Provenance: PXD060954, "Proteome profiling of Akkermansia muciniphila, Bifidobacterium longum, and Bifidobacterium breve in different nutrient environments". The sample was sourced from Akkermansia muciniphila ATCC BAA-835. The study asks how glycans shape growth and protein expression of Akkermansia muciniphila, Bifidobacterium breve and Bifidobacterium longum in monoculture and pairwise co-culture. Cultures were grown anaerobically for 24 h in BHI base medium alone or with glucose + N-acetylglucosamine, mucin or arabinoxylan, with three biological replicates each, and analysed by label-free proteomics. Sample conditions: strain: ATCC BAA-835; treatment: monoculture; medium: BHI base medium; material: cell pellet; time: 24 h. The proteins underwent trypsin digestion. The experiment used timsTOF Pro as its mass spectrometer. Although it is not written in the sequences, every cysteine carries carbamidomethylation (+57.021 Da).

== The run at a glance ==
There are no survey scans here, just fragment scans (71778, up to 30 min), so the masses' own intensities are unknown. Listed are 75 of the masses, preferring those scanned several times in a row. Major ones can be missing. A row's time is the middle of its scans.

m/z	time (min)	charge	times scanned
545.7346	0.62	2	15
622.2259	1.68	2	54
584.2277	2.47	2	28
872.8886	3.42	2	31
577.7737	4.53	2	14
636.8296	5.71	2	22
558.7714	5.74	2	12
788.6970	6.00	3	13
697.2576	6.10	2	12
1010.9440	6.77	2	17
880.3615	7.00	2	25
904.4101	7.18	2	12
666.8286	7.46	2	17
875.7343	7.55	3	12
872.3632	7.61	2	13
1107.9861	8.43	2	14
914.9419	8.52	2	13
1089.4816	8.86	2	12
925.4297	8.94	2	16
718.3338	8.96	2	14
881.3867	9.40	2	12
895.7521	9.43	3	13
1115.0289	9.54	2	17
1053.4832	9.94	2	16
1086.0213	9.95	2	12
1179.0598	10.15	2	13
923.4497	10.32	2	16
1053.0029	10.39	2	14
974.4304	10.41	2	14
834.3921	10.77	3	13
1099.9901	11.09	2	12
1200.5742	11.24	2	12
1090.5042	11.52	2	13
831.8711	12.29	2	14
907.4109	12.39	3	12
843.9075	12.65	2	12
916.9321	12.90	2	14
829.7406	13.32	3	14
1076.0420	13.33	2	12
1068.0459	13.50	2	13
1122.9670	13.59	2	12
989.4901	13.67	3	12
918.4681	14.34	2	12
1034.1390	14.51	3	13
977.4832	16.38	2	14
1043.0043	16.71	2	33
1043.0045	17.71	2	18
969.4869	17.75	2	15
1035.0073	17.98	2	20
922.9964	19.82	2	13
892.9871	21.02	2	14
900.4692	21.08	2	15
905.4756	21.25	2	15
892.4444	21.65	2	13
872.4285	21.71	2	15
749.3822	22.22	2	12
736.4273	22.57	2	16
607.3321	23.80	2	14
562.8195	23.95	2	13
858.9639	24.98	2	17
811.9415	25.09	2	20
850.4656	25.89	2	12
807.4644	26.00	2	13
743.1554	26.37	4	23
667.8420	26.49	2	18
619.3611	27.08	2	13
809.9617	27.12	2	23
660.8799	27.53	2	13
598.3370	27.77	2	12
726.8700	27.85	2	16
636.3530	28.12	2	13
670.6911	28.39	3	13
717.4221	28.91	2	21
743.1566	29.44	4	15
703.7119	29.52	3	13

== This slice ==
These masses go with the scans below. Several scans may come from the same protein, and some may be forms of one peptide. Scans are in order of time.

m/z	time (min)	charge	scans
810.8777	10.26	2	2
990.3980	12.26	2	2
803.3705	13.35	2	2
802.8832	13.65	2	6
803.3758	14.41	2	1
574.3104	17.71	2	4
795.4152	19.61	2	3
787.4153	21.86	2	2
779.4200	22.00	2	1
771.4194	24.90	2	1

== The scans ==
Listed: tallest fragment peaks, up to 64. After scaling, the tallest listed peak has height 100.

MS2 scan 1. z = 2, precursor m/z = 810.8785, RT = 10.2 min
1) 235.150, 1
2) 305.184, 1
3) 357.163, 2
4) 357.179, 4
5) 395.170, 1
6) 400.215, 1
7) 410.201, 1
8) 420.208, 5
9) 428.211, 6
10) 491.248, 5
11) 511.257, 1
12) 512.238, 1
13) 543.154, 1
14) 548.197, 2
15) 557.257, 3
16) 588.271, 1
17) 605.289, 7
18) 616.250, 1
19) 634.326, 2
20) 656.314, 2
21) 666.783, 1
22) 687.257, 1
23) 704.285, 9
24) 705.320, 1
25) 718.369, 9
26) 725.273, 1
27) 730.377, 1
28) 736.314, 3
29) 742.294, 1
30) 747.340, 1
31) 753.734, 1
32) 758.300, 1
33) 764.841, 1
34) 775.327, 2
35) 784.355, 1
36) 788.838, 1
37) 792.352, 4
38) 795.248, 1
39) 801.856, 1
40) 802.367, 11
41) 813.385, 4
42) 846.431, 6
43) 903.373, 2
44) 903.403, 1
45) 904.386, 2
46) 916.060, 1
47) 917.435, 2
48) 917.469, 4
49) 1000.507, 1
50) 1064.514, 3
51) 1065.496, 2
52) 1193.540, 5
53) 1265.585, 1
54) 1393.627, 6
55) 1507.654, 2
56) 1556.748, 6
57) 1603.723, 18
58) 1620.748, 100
Best candidate: LNEAEM(+15.99)AQLNADASK (near certain, 99%)
Protein: EF-hand domain-containing protein (CXT95_04280, A0AAX0WLT7)
Annotated peaks: 305.184 is y(3)+; 420.208 is y(4)+; 491.248 is y(5)+; 605.289 is y(6)+; 718.369 is y(7)+; 846.431 is y(8)+; 917.469 is y(9)+; 1064.514 is y(10)+; 1193.540 is y(11)+; 1393.627 is y(13)+; 1507.654 is y(14)+; 357.179 is b(3)+; 428.211 is b(4)+; 557.257 is b(5)+; 704.285 is b(6)+; 775.327 is b(7)+; 903.373 is b(8)+; 588.271 is y(6)-NH3+; 1000.507 is y(10)-CH4SO+; 410.201 is b(4)-H2O+; 687.257 is b(6)-NH3+; 758.300 is b(7)-NH3+; 802.367 is parent-NH3++; 1620.748 is parent+

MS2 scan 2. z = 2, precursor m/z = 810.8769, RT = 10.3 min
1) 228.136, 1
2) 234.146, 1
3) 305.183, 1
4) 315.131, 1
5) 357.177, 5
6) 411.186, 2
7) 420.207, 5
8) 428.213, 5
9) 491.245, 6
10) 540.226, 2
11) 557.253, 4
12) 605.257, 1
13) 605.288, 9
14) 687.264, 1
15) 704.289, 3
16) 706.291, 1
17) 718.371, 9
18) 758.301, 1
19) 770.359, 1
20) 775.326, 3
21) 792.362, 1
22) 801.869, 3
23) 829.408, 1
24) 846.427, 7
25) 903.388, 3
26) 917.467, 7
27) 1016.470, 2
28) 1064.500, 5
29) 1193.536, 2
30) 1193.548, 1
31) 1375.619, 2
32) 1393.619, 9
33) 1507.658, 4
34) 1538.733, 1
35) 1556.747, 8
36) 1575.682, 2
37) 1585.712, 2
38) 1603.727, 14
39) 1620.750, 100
The same precursor as scan 1 and at about the same time. The peaks in common include that scan's y(6)+, y(7)+, y(8)+, y(9)+, y(10)+, y(11)+, y(13)+ and y(14)+.
Best candidate: LNEAEM(+15.99)AQLNADASK (near certain, 99%)
Protein: EF-hand domain-containing protein (CXT95_04280, A0AAX0WLT7)
Annotated peaks: 234.146 is y(2)+; 305.183 is y(3)+; 420.207 is y(4)+; 491.245 is y(5)+; 605.288 is y(6)+; 718.371 is y(7)+; 846.427 is y(8)+; 917.467 is y(9)+; 1064.500 is y(10)+; 1193.548 is y(11)+; 1393.619 is y(13)+; 1507.658 is y(14)+; 228.136 is b(2)+; 357.177 is b(3)+; 428.213 is b(4)+; 557.253 is b(5)+; 704.289 is b(6)+; 775.326 is b(7)+; 903.388 is b(8)+; 1016.470 is b(9)+; 829.408 is y(8)-NH3+; 1375.619 is y(13)-H2O+; 411.186 is b(4)-NH3+; 540.226 is b(5)-NH3+; 687.264 is b(6)-NH3+; 758.301 is b(7)-NH3+; 801.869 is parent-H2O++; 1620.750 is parent+; 315.131 is NEA internal

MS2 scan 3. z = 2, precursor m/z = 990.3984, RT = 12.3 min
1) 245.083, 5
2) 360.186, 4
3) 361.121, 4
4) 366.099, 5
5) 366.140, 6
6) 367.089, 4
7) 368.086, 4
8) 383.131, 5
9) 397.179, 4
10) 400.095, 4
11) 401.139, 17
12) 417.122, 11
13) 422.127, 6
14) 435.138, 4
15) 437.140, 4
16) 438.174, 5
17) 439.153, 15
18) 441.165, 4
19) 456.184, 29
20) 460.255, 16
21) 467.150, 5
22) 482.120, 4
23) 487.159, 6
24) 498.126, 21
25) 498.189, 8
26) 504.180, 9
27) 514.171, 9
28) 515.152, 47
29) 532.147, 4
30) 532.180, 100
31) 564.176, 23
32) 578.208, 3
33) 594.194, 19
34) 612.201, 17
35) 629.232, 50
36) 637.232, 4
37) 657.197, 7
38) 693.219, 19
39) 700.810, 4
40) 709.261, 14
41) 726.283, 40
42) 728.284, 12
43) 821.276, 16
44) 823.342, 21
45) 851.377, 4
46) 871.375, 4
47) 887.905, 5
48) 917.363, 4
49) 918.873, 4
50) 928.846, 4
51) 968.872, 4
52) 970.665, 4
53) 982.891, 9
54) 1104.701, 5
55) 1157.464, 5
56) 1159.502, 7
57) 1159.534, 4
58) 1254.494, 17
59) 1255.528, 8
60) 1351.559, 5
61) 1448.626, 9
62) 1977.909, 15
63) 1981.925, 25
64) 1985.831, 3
Best candidate: GNNDMPPPPAPAQEEGDDE (near certain, 98%)
Protein: EF-hand domain-containing protein (CXT95_04280, A0AAX0WLT7)
Annotated peaks: 435.138 is y(4)+; 564.176 is y(5)+; 693.219 is y(6)+; 821.276 is y(7)+; 1157.464 is y(11)+; 1254.494 is y(12)+; 1351.559 is y(13)+; 1448.626 is y(14)+; 401.139 is b(4)+; 532.180 is b(5)+; 629.232 is b(6)+; 726.283 is b(7)+; 823.342 is b(8)+; 417.122 is y(4)-H2O+; 383.131 is b(4)-H2O+; 514.171 is b(5)-H2O+; 515.152 is b(5)-NH3+; 612.201 is b(6)-NH3+; 709.261 is b(7)-NH3+; 460.255 is PPPPA internal

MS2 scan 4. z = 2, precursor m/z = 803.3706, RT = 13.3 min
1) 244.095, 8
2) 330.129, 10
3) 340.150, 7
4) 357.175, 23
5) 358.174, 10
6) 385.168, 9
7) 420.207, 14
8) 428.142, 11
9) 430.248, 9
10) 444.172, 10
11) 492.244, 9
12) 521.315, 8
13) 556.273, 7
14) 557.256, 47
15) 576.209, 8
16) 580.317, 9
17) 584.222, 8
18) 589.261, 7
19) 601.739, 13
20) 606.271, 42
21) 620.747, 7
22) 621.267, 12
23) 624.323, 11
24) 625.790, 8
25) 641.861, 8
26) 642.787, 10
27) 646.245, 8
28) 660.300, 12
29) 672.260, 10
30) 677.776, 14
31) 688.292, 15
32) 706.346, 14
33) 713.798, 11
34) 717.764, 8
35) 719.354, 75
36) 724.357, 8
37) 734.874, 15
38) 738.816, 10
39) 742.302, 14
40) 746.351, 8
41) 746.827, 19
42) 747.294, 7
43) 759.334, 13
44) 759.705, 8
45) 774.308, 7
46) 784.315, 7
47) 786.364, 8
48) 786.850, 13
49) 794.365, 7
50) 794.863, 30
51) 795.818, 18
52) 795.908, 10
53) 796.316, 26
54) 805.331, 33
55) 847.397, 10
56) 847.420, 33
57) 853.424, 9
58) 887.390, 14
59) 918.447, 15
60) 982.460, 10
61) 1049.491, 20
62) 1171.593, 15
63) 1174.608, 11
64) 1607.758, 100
Against scan 2, the neutral mass is about 15.01 Da lighter. Shared peaks include scan 2's b(3)+, b(5)+ and y(4)+. Shifted by that mass: scan 2's y(10)+ to 1049.491.
Best candidate: LNEAEMAQLN(+0.98)ADASK (very likely, 90%)
Protein: EF-hand domain-containing protein (CXT95_04280, A0AAX0WLT7)
Annotated peaks: 420.207 is y(4)+; 606.271 is y(6)+; 719.354 is y(7)+; 847.420 is y(8)+; 918.447 is y(9)+; 1049.491 is y(10)+; 746.827 is y(14)++; 357.175 is b(3)+; 557.256 is b(5)+; 688.292 is b(6)+; 759.334 is b(7)+; 887.390 is b(8)+; 340.150 is b(3)-NH3+; 742.302 is b(7)-NH3+; 982.460 is b(9)-H2O+; 660.300 is a(6)+; 794.365 is parent-H2O++; 794.863 is parent-NH3++; 330.129 is EAE internal; 444.172 is NEAE internal

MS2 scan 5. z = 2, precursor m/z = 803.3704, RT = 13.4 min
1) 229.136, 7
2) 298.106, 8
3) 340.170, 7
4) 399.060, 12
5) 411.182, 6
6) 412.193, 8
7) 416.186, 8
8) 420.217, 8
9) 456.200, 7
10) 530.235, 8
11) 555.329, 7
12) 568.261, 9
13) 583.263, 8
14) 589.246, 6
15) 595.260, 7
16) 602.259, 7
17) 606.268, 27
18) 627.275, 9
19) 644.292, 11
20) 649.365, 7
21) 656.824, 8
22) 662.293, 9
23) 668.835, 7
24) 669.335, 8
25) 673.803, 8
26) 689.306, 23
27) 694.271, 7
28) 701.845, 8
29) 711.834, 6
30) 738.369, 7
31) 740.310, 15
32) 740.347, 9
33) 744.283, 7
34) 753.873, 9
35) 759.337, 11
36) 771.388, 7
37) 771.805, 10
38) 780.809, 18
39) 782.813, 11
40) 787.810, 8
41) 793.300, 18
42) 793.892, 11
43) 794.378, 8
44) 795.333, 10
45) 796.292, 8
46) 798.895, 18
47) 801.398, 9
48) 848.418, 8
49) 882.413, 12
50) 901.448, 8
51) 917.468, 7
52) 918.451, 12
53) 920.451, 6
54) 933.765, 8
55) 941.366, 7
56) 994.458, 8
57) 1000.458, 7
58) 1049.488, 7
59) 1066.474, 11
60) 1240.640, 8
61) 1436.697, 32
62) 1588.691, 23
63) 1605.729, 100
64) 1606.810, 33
Same neutral mass and time as scan 4, whose b(7)+, y(4)+, y(6)+, y(9)+ and y(10)+ recur. So it is probably the same peptide, though this scan can't settle it alone.
Best candidate: not identified

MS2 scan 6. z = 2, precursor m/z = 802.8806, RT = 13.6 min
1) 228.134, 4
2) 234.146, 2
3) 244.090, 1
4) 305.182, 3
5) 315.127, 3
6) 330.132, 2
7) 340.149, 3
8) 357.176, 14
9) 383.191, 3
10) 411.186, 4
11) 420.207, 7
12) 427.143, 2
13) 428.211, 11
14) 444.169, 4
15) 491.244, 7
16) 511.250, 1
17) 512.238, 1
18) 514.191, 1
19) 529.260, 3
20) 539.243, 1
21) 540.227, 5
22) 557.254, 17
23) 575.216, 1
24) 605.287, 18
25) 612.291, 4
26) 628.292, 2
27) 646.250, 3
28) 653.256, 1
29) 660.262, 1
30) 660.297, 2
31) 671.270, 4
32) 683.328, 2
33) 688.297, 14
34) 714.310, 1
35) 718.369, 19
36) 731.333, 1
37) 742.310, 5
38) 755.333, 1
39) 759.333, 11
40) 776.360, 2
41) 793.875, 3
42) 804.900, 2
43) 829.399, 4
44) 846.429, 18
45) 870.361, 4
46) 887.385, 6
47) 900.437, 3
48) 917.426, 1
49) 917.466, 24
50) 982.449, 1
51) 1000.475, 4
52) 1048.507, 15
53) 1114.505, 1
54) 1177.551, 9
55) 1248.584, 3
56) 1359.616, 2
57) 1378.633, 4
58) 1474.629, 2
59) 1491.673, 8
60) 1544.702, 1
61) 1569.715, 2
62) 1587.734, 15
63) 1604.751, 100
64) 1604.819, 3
Relative to scan 4, this peptide measures about 0.98 Da lighter. Recurring here: that scan's b(3)+, b(5)+, b(6)+, b(7)+, b(8)+ and y(4)+. Moved by the same mass: that scan's y(6)+ to 605.287, y(7)+ to 718.369, y(8)+ to 846.429, y(9)+ to 917.466, y(10)+ to 1048.507.
Best candidate: LNEAEMAQLNADASK (near certain, 99%)
Protein: EF-hand domain-containing protein (CXT95_04280, A0AAX0WLT7)
Annotated peaks: 234.146 is y(2)+; 305.182 is y(3)+; 420.207 is y(4)+; 491.244 is y(5)+; 605.287 is y(6)+; 718.369 is y(7)+; 846.429 is y(8)+; 917.466 is y(9)+; 1048.507 is y(10)+; 1177.551 is y(11)+; 1248.584 is y(12)+; 1491.673 is y(14)+; 228.134 is b(2)+; 357.176 is b(3)+; 428.211 is b(4)+; 557.254 is b(5)+; 688.297 is b(6)+; 759.333 is b(7)+; 887.385 is b(8)+; 1000.475 is b(9)+; 1114.505 is b(10)+; 829.399 is y(8)-NH3+; 900.437 is y(9)-NH3+; 1359.616 is y(13)-H2O+; 1474.629 is y(14)-NH3+; 340.149 is b(3)-NH3+; 411.186 is b(4)-NH3+; 539.243 is b(5)-H2O+; 540.227 is b(5)-NH3+; 671.270 is b(6)-NH3+; 742.310 is b(7)-NH3+; 870.361 is b(8)-NH3+; 529.260 is a(5)+; 660.297 is a(6)+; 731.333 is a(7)+; 793.875 is parent-H2O++; 1604.751 is parent+; 244.090 is NE internal; 315.127 is NEA internal; 444.169 is NEAE internal

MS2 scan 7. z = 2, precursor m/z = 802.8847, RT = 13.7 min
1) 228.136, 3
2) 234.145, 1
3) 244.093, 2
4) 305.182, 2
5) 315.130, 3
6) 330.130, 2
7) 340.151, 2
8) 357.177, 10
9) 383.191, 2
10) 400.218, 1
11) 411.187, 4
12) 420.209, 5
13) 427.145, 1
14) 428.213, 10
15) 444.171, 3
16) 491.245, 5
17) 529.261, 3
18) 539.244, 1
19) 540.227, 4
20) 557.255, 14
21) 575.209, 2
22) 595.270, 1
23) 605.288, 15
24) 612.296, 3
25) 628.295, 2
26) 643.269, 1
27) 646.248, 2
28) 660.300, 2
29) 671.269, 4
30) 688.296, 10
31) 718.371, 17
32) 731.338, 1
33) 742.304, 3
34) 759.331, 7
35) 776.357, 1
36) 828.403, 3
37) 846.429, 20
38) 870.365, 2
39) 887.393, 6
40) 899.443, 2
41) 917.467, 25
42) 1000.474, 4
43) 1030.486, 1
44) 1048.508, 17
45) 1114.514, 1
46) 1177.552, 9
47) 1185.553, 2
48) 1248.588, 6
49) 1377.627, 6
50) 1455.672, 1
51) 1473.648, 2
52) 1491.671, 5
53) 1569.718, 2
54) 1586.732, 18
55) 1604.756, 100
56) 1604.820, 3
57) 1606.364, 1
The same precursor as scan 6 and at about the same time. Shared peaks include scan 6's y(6)+, y(7)+, y(8)+, y(9)+, y(10)+, y(11)+, y(12)+ and y(14)+.
Best candidate: LNEAEMAQLNADASK (near certain, 99%)
Protein: EF-hand domain-containing protein (CXT95_04280, A0AAX0WLT7)
Annotated peaks: 234.145 is y(2)+; 305.182 is y(3)+; 420.209 is y(4)+; 491.245 is y(5)+; 605.288 is y(6)+; 718.371 is y(7)+; 846.429 is y(8)+; 917.467 is y(9)+; 1048.508 is y(10)+; 1177.552 is y(11)+; 1248.588 is y(12)+; 1377.627 is y(13)+; 1491.671 is y(14)+; 228.136 is b(2)+; 357.177 is b(3)+; 428.213 is b(4)+; 557.255 is b(5)+; 688.296 is b(6)+; 759.331 is b(7)+; 887.393 is b(8)+; 1000.474 is b(9)+; 1114.514 is b(10)+; 1185.553 is b(11)+; 1473.648 is y(14)-H2O+; 340.151 is b(3)-NH3+; 411.187 is b(4)-NH3+; 539.244 is b(5)-H2O+; 540.227 is b(5)-NH3+; 671.269 is b(6)-NH3+; 742.304 is b(7)-NH3+; 870.365 is b(8)-NH3+; 400.218 is a(4)+; 529.261 is a(5)+; 660.300 is a(6)+; 731.338 is a(7)+; 1604.756 is parent+; 244.093 is NE internal; 315.130 is NEA internal; 330.130 is EAE internal; 444.171 is NEAE internal

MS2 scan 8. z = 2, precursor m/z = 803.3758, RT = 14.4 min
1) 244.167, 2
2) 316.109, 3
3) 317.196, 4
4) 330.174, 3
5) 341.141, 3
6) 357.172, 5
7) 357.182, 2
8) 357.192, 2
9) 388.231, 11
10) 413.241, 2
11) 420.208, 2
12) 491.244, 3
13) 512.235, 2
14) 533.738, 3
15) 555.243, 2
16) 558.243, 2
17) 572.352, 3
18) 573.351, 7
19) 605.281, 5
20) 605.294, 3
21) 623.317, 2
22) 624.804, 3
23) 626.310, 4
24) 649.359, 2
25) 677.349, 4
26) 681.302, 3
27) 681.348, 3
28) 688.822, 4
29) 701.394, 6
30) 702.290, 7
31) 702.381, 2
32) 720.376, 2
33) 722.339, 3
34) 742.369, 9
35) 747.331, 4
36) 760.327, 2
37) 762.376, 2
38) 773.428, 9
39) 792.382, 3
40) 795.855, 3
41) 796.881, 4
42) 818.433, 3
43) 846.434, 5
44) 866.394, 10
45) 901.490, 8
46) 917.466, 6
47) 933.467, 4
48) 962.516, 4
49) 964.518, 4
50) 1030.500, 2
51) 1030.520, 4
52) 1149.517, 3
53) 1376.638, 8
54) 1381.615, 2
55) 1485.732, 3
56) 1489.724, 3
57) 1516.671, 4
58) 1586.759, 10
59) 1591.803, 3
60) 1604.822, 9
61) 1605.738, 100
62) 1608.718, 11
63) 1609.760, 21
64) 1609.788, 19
Against scan 7, this peptide measures about 0.98 Da heavier. The peaks in common include that scan's y(4)+, y(5)+, y(6)+, y(8)+ and y(9)+. Shifted by that mass: scan 7's b(5)+ to 558.243, b(7)+ to 760.327.
Best candidate: LN(+0.98)EAEMAQLNADASK (likely, 75%)
Protein: EF-hand domain-containing protein (CXT95_04280, A0AAX0WLT7), if the peptide is right
Annotated peaks: 420.208 is y(4)+; 491.244 is y(5)+; 605.294 is y(6)+; 846.434 is y(8)+; 917.466 is y(9)+; 624.804 is y(12)++; 558.243 is b(5)+; 760.327 is b(7)+; 1030.500 is y(10)-H2O+; 341.141 is b(3)-NH3+

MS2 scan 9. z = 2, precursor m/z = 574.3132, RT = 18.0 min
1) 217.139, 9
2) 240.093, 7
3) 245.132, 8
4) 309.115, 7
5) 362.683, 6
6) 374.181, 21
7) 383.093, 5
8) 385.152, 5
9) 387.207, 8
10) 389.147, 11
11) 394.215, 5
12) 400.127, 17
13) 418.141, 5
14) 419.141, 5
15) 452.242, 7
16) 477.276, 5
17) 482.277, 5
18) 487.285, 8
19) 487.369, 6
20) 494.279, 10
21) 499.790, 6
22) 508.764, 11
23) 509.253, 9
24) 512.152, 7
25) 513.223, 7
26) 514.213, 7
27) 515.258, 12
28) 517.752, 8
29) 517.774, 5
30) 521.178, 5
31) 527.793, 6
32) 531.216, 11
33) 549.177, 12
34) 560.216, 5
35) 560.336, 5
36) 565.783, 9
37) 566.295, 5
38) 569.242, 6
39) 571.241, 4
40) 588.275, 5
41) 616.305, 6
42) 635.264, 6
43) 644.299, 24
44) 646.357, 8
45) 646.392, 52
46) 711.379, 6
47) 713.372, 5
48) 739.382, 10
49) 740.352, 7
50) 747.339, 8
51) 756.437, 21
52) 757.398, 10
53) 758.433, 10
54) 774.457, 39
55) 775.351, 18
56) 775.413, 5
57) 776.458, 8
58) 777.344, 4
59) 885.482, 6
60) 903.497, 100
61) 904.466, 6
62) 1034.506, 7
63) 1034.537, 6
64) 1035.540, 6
Best candidate: LMEQCLLLK (near certain, 99%)
Protein: DUF3820 family protein (Amuc_1016, B2UQV7)
Annotated peaks: 646.392 is y(5)+; 774.457 is y(6)+; 903.497 is y(7)+; 1034.537 is y(8)+; 517.774 is y(8)++; 245.132 is b(2)+; 775.351 is b(6)+; 885.482 is y(7)-H2O+; 508.764 is y(8)-H2O++; 217.139 is a(2)+; 387.207 is CLL internal; 389.147 is MEQ internal; 400.127 is EQC-H2O internal; 418.141 is EQC internal; 549.177 is MEQC internal; 1035.540 is y(8)+ M+1

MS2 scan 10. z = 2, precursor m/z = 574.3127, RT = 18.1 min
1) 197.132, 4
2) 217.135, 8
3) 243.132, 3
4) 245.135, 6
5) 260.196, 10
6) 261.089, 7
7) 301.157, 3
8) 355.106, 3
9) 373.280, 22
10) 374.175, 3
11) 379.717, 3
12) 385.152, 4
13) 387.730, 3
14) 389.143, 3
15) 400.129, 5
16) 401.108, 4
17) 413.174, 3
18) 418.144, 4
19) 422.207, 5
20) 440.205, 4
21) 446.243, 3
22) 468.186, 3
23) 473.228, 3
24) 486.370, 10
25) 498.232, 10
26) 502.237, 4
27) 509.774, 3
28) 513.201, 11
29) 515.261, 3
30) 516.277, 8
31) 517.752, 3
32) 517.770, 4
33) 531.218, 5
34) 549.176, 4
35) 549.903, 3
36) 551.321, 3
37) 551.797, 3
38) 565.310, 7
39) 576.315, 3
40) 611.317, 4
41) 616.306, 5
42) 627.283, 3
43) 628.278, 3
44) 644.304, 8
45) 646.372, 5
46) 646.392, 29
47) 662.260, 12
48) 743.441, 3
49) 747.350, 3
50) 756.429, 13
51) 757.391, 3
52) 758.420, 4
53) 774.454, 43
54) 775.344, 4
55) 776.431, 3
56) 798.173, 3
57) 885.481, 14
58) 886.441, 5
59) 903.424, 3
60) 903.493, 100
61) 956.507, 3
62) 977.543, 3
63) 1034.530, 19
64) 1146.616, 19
Same precursor as scan 9 and at about the same time. The peaks in common include that scan's b(2)+, b(6)+, y(5)+, y(6)+, y(7)+, y(8)+ and y(8)++.
Best candidate: LMEQCLLLK (near certain, 99%)
Protein: DUF3820 family protein (Amuc_1016, B2UQV7)
Annotated peaks: 260.196 is y(2)+; 373.280 is y(3)+; 486.370 is y(4)+; 646.392 is y(5)+; 774.454 is y(6)+; 387.730 is y(6)++; 903.493 is y(7)+; 1034.530 is y(8)+; 517.770 is y(8)++; 245.135 is b(2)+; 374.175 is b(3)+; 502.237 is b(4)+; 662.260 is b(5)+; 775.344 is b(6)+; 885.481 is y(7)-H2O+; 217.135 is a(2)+; 747.350 is a(6)+; 565.310 is parent-H2O++; 261.089 is ME internal; 515.261 is QCLL internal; 531.218 is EQCL internal; 549.176 is MEQC internal

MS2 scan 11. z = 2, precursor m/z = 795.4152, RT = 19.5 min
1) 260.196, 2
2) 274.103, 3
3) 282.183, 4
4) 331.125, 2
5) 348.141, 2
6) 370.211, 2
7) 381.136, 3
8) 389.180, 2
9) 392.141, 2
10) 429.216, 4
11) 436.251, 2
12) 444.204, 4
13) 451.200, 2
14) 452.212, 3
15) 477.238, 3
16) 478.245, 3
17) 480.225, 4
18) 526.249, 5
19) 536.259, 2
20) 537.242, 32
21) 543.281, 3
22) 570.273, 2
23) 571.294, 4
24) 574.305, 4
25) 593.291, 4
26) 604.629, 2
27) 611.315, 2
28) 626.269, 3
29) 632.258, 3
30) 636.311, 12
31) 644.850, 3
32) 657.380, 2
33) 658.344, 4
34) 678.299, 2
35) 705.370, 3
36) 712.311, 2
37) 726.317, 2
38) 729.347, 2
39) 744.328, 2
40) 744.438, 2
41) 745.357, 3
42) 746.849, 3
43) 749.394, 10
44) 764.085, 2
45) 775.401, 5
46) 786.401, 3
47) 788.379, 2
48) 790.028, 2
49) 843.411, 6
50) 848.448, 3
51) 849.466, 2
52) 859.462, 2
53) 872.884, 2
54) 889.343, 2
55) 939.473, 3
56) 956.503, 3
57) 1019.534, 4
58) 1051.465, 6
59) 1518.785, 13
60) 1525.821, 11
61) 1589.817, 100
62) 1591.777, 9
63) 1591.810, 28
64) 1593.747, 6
Best candidate: unassigned

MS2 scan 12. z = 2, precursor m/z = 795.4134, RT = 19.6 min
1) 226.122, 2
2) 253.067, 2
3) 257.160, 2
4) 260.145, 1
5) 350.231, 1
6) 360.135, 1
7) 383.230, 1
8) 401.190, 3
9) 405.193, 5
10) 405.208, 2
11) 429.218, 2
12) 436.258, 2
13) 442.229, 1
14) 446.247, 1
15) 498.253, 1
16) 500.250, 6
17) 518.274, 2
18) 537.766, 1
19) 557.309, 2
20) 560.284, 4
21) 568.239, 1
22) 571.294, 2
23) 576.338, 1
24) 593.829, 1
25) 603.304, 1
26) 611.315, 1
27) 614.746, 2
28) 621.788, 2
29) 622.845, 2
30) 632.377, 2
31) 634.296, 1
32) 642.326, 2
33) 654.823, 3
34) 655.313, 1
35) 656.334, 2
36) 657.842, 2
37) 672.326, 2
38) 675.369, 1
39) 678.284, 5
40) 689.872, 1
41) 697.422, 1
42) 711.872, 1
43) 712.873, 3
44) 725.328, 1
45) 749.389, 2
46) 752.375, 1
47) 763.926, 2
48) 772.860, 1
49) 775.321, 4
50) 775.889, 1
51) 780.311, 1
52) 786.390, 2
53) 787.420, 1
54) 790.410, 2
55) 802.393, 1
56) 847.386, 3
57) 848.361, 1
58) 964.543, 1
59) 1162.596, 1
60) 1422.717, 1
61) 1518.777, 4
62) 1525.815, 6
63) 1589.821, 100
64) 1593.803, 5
Best candidate: APIM(+15.99)AAGW(+31.99)ILIEEK (long shot, 30%)
Protein: EF-hand domain-containing protein (CXT95_04280, A0AAX0WLT7), if the peptide is right
Annotated peaks: 405.193 is y(3)+; 518.274 is y(4)+; 654.823 is y(11)++; 1518.777 is y(13)+; 429.218 is b(4)+; 500.250 is b(5)+; 571.294 is b(6)+; 786.390 is parent-H2O++; 1589.821 is parent+

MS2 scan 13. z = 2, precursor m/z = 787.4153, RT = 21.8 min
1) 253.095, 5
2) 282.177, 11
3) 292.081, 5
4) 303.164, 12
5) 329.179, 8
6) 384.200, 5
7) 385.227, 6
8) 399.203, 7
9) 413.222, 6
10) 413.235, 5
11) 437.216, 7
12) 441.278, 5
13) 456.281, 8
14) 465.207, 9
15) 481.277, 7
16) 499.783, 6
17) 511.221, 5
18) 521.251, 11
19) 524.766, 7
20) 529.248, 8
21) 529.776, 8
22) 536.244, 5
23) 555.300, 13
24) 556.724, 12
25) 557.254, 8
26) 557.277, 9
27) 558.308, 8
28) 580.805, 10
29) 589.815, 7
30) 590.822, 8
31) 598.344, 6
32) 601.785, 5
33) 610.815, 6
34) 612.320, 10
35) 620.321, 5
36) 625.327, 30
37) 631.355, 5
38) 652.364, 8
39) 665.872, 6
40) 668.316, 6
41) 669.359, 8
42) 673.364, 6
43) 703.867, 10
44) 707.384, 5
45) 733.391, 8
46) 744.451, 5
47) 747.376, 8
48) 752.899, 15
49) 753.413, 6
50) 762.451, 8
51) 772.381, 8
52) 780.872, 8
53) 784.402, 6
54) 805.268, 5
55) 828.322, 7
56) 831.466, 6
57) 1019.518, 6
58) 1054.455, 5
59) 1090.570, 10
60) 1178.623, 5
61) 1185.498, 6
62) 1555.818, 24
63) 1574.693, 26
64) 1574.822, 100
Best candidate: APIMAAGW(+31.99)ILIEEK (toss-up, 40%)
Protein: EF-hand domain-containing protein (CXT95_04280, A0AAX0WLT7), if the peptide is right
Annotated peaks: 631.355 is y(5)+; 744.451 is y(6)+; 1090.570 is y(9)+; 282.177 is b(3)+; 413.222 is b(4)+; 555.300 is b(6)+; 612.320 is b(7)+; 385.227 is a(4)+

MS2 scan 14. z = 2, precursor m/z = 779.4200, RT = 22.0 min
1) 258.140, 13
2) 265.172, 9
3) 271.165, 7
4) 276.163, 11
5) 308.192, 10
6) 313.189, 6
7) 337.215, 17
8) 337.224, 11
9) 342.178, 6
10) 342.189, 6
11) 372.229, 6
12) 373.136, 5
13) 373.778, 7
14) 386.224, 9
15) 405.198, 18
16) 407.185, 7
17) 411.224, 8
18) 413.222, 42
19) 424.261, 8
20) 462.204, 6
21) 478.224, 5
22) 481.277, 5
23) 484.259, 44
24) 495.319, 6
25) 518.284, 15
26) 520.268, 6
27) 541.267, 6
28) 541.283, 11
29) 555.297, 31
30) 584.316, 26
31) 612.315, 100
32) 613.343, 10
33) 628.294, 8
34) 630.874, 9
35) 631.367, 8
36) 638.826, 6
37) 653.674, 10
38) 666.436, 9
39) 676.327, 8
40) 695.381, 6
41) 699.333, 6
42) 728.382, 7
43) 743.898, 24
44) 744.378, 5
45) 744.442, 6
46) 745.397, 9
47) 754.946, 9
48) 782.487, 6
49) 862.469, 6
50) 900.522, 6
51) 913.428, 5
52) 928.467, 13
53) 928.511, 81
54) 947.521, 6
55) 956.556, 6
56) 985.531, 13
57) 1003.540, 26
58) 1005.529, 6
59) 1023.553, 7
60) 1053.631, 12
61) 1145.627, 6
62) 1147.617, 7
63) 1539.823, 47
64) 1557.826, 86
Best candidate: APIMAAGW(+15.99)ILIEEK (very likely, 90%)
Protein: EF-hand domain-containing protein (CXT95_04280, A0AAX0WLT7)
Annotated peaks: 405.198 is y(3)+; 518.284 is y(4)+; 631.367 is y(5)+; 744.442 is y(6)+; 1003.540 is y(8)+; 1145.627 is y(10)+; 638.826 is y(11)++; 695.381 is y(12)++; 743.898 is y(13)++; 413.222 is b(4)+; 484.259 is b(5)+; 555.297 is b(6)+; 612.315 is b(7)+; 258.140 is y(2)-H2O+; 928.511 is y(7)-H2O+; 985.531 is y(8)-H2O+; 1557.826 is parent+; 541.283 is PIMAAG internal

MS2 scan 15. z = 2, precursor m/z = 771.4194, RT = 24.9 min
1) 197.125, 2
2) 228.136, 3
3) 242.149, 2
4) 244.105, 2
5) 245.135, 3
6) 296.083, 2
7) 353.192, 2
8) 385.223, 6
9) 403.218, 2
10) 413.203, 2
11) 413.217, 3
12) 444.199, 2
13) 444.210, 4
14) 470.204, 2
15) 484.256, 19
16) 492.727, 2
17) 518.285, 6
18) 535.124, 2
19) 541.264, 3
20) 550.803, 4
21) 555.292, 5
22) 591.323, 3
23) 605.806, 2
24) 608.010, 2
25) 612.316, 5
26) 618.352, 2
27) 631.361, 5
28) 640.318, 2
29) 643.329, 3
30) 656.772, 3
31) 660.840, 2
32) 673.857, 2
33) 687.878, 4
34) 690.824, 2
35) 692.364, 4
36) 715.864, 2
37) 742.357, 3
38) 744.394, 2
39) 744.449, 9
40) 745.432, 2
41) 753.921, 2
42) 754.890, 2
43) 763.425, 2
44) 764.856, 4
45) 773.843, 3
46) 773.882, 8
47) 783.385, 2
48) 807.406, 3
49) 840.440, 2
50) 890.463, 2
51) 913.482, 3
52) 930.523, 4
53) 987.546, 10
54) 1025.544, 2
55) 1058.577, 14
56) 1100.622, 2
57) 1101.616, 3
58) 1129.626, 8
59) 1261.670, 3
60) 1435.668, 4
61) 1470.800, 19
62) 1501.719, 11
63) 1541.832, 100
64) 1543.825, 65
Relative to scan 14, the neutral mass is about 16.00 Da lighter. Shared peaks include scan 14's b(4)+, b(5)+, b(6)+, b(7)+, y(4)+, y(5)+ and y(6)+. Moved by the same mass: that scan's y(8)+ to 987.546, y(10)+ to 1129.626.
Best candidate: APIMAAGWILIEEK (near certain, 99%)
Protein: EF-hand domain-containing protein (CXT95_04280, A0AAX0WLT7)
Annotated peaks: 518.285 is y(4)+; 631.361 is y(5)+; 744.449 is y(6)+; 930.523 is y(7)+; 987.546 is y(8)+; 1058.577 is y(9)+; 1129.626 is y(10)+; 1470.800 is y(13)+; 413.217 is b(4)+; 484.256 is b(5)+; 555.292 is b(6)+; 612.316 is b(7)+; 913.482 is y(7)-NH3+; 385.223 is a(4)+; 1541.832 is parent+

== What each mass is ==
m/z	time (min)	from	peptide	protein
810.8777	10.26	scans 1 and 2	LNEAEM(+15.99)AQLNADASK	EF-hand domain-containing protein (A0AAX0WLT7)
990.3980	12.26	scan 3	GNNDMPPPPAPAQEEGDDE	EF-hand domain-containing protein (A0AAX0WLT7)
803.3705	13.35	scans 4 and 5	LNEAEMAQLN(+0.98)ADASK	EF-hand domain-containing protein (A0AAX0WLT7)
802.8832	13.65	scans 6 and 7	LNEAEMAQLNADASK	EF-hand domain-containing protein (A0AAX0WLT7)
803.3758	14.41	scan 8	LN(+0.98)EAEMAQLNADASK (uncertain)	EF-hand domain-containing protein (A0AAX0WLT7), if the peptide is right
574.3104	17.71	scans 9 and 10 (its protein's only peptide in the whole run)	LMEQCLLLK	DUF3820 family protein (B2UQV7) (rests on one peptide)
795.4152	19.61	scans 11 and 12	APIM(+15.99)AAGW(+31.99)ILIEEK (only a guess)	EF-hand domain-containing protein (A0AAX0WLT7), if the peptide is right
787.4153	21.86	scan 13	APIMAAGW(+31.99)ILIEEK (only a guess)	EF-hand domain-containing protein (A0AAX0WLT7), if the peptide is right
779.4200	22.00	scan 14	APIMAAGW(+15.99)ILIEEK	EF-hand domain-containing protein (A0AAX0WLT7)
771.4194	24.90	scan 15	APIMAAGWILIEEK	EF-hand domain-containing protein (A0AAX0WLT7)

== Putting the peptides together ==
- Scans 1, 2, 3, 4, 6, 7, 14 and 15: 3 peptides of EF-hand domain-containing protein (CXT95_04280, A0AAX0WLT7). These scans cover residues 305-318, 327-341 and 355-373 of its 373 residues. Scans 8, 12 and 13 may belong here too.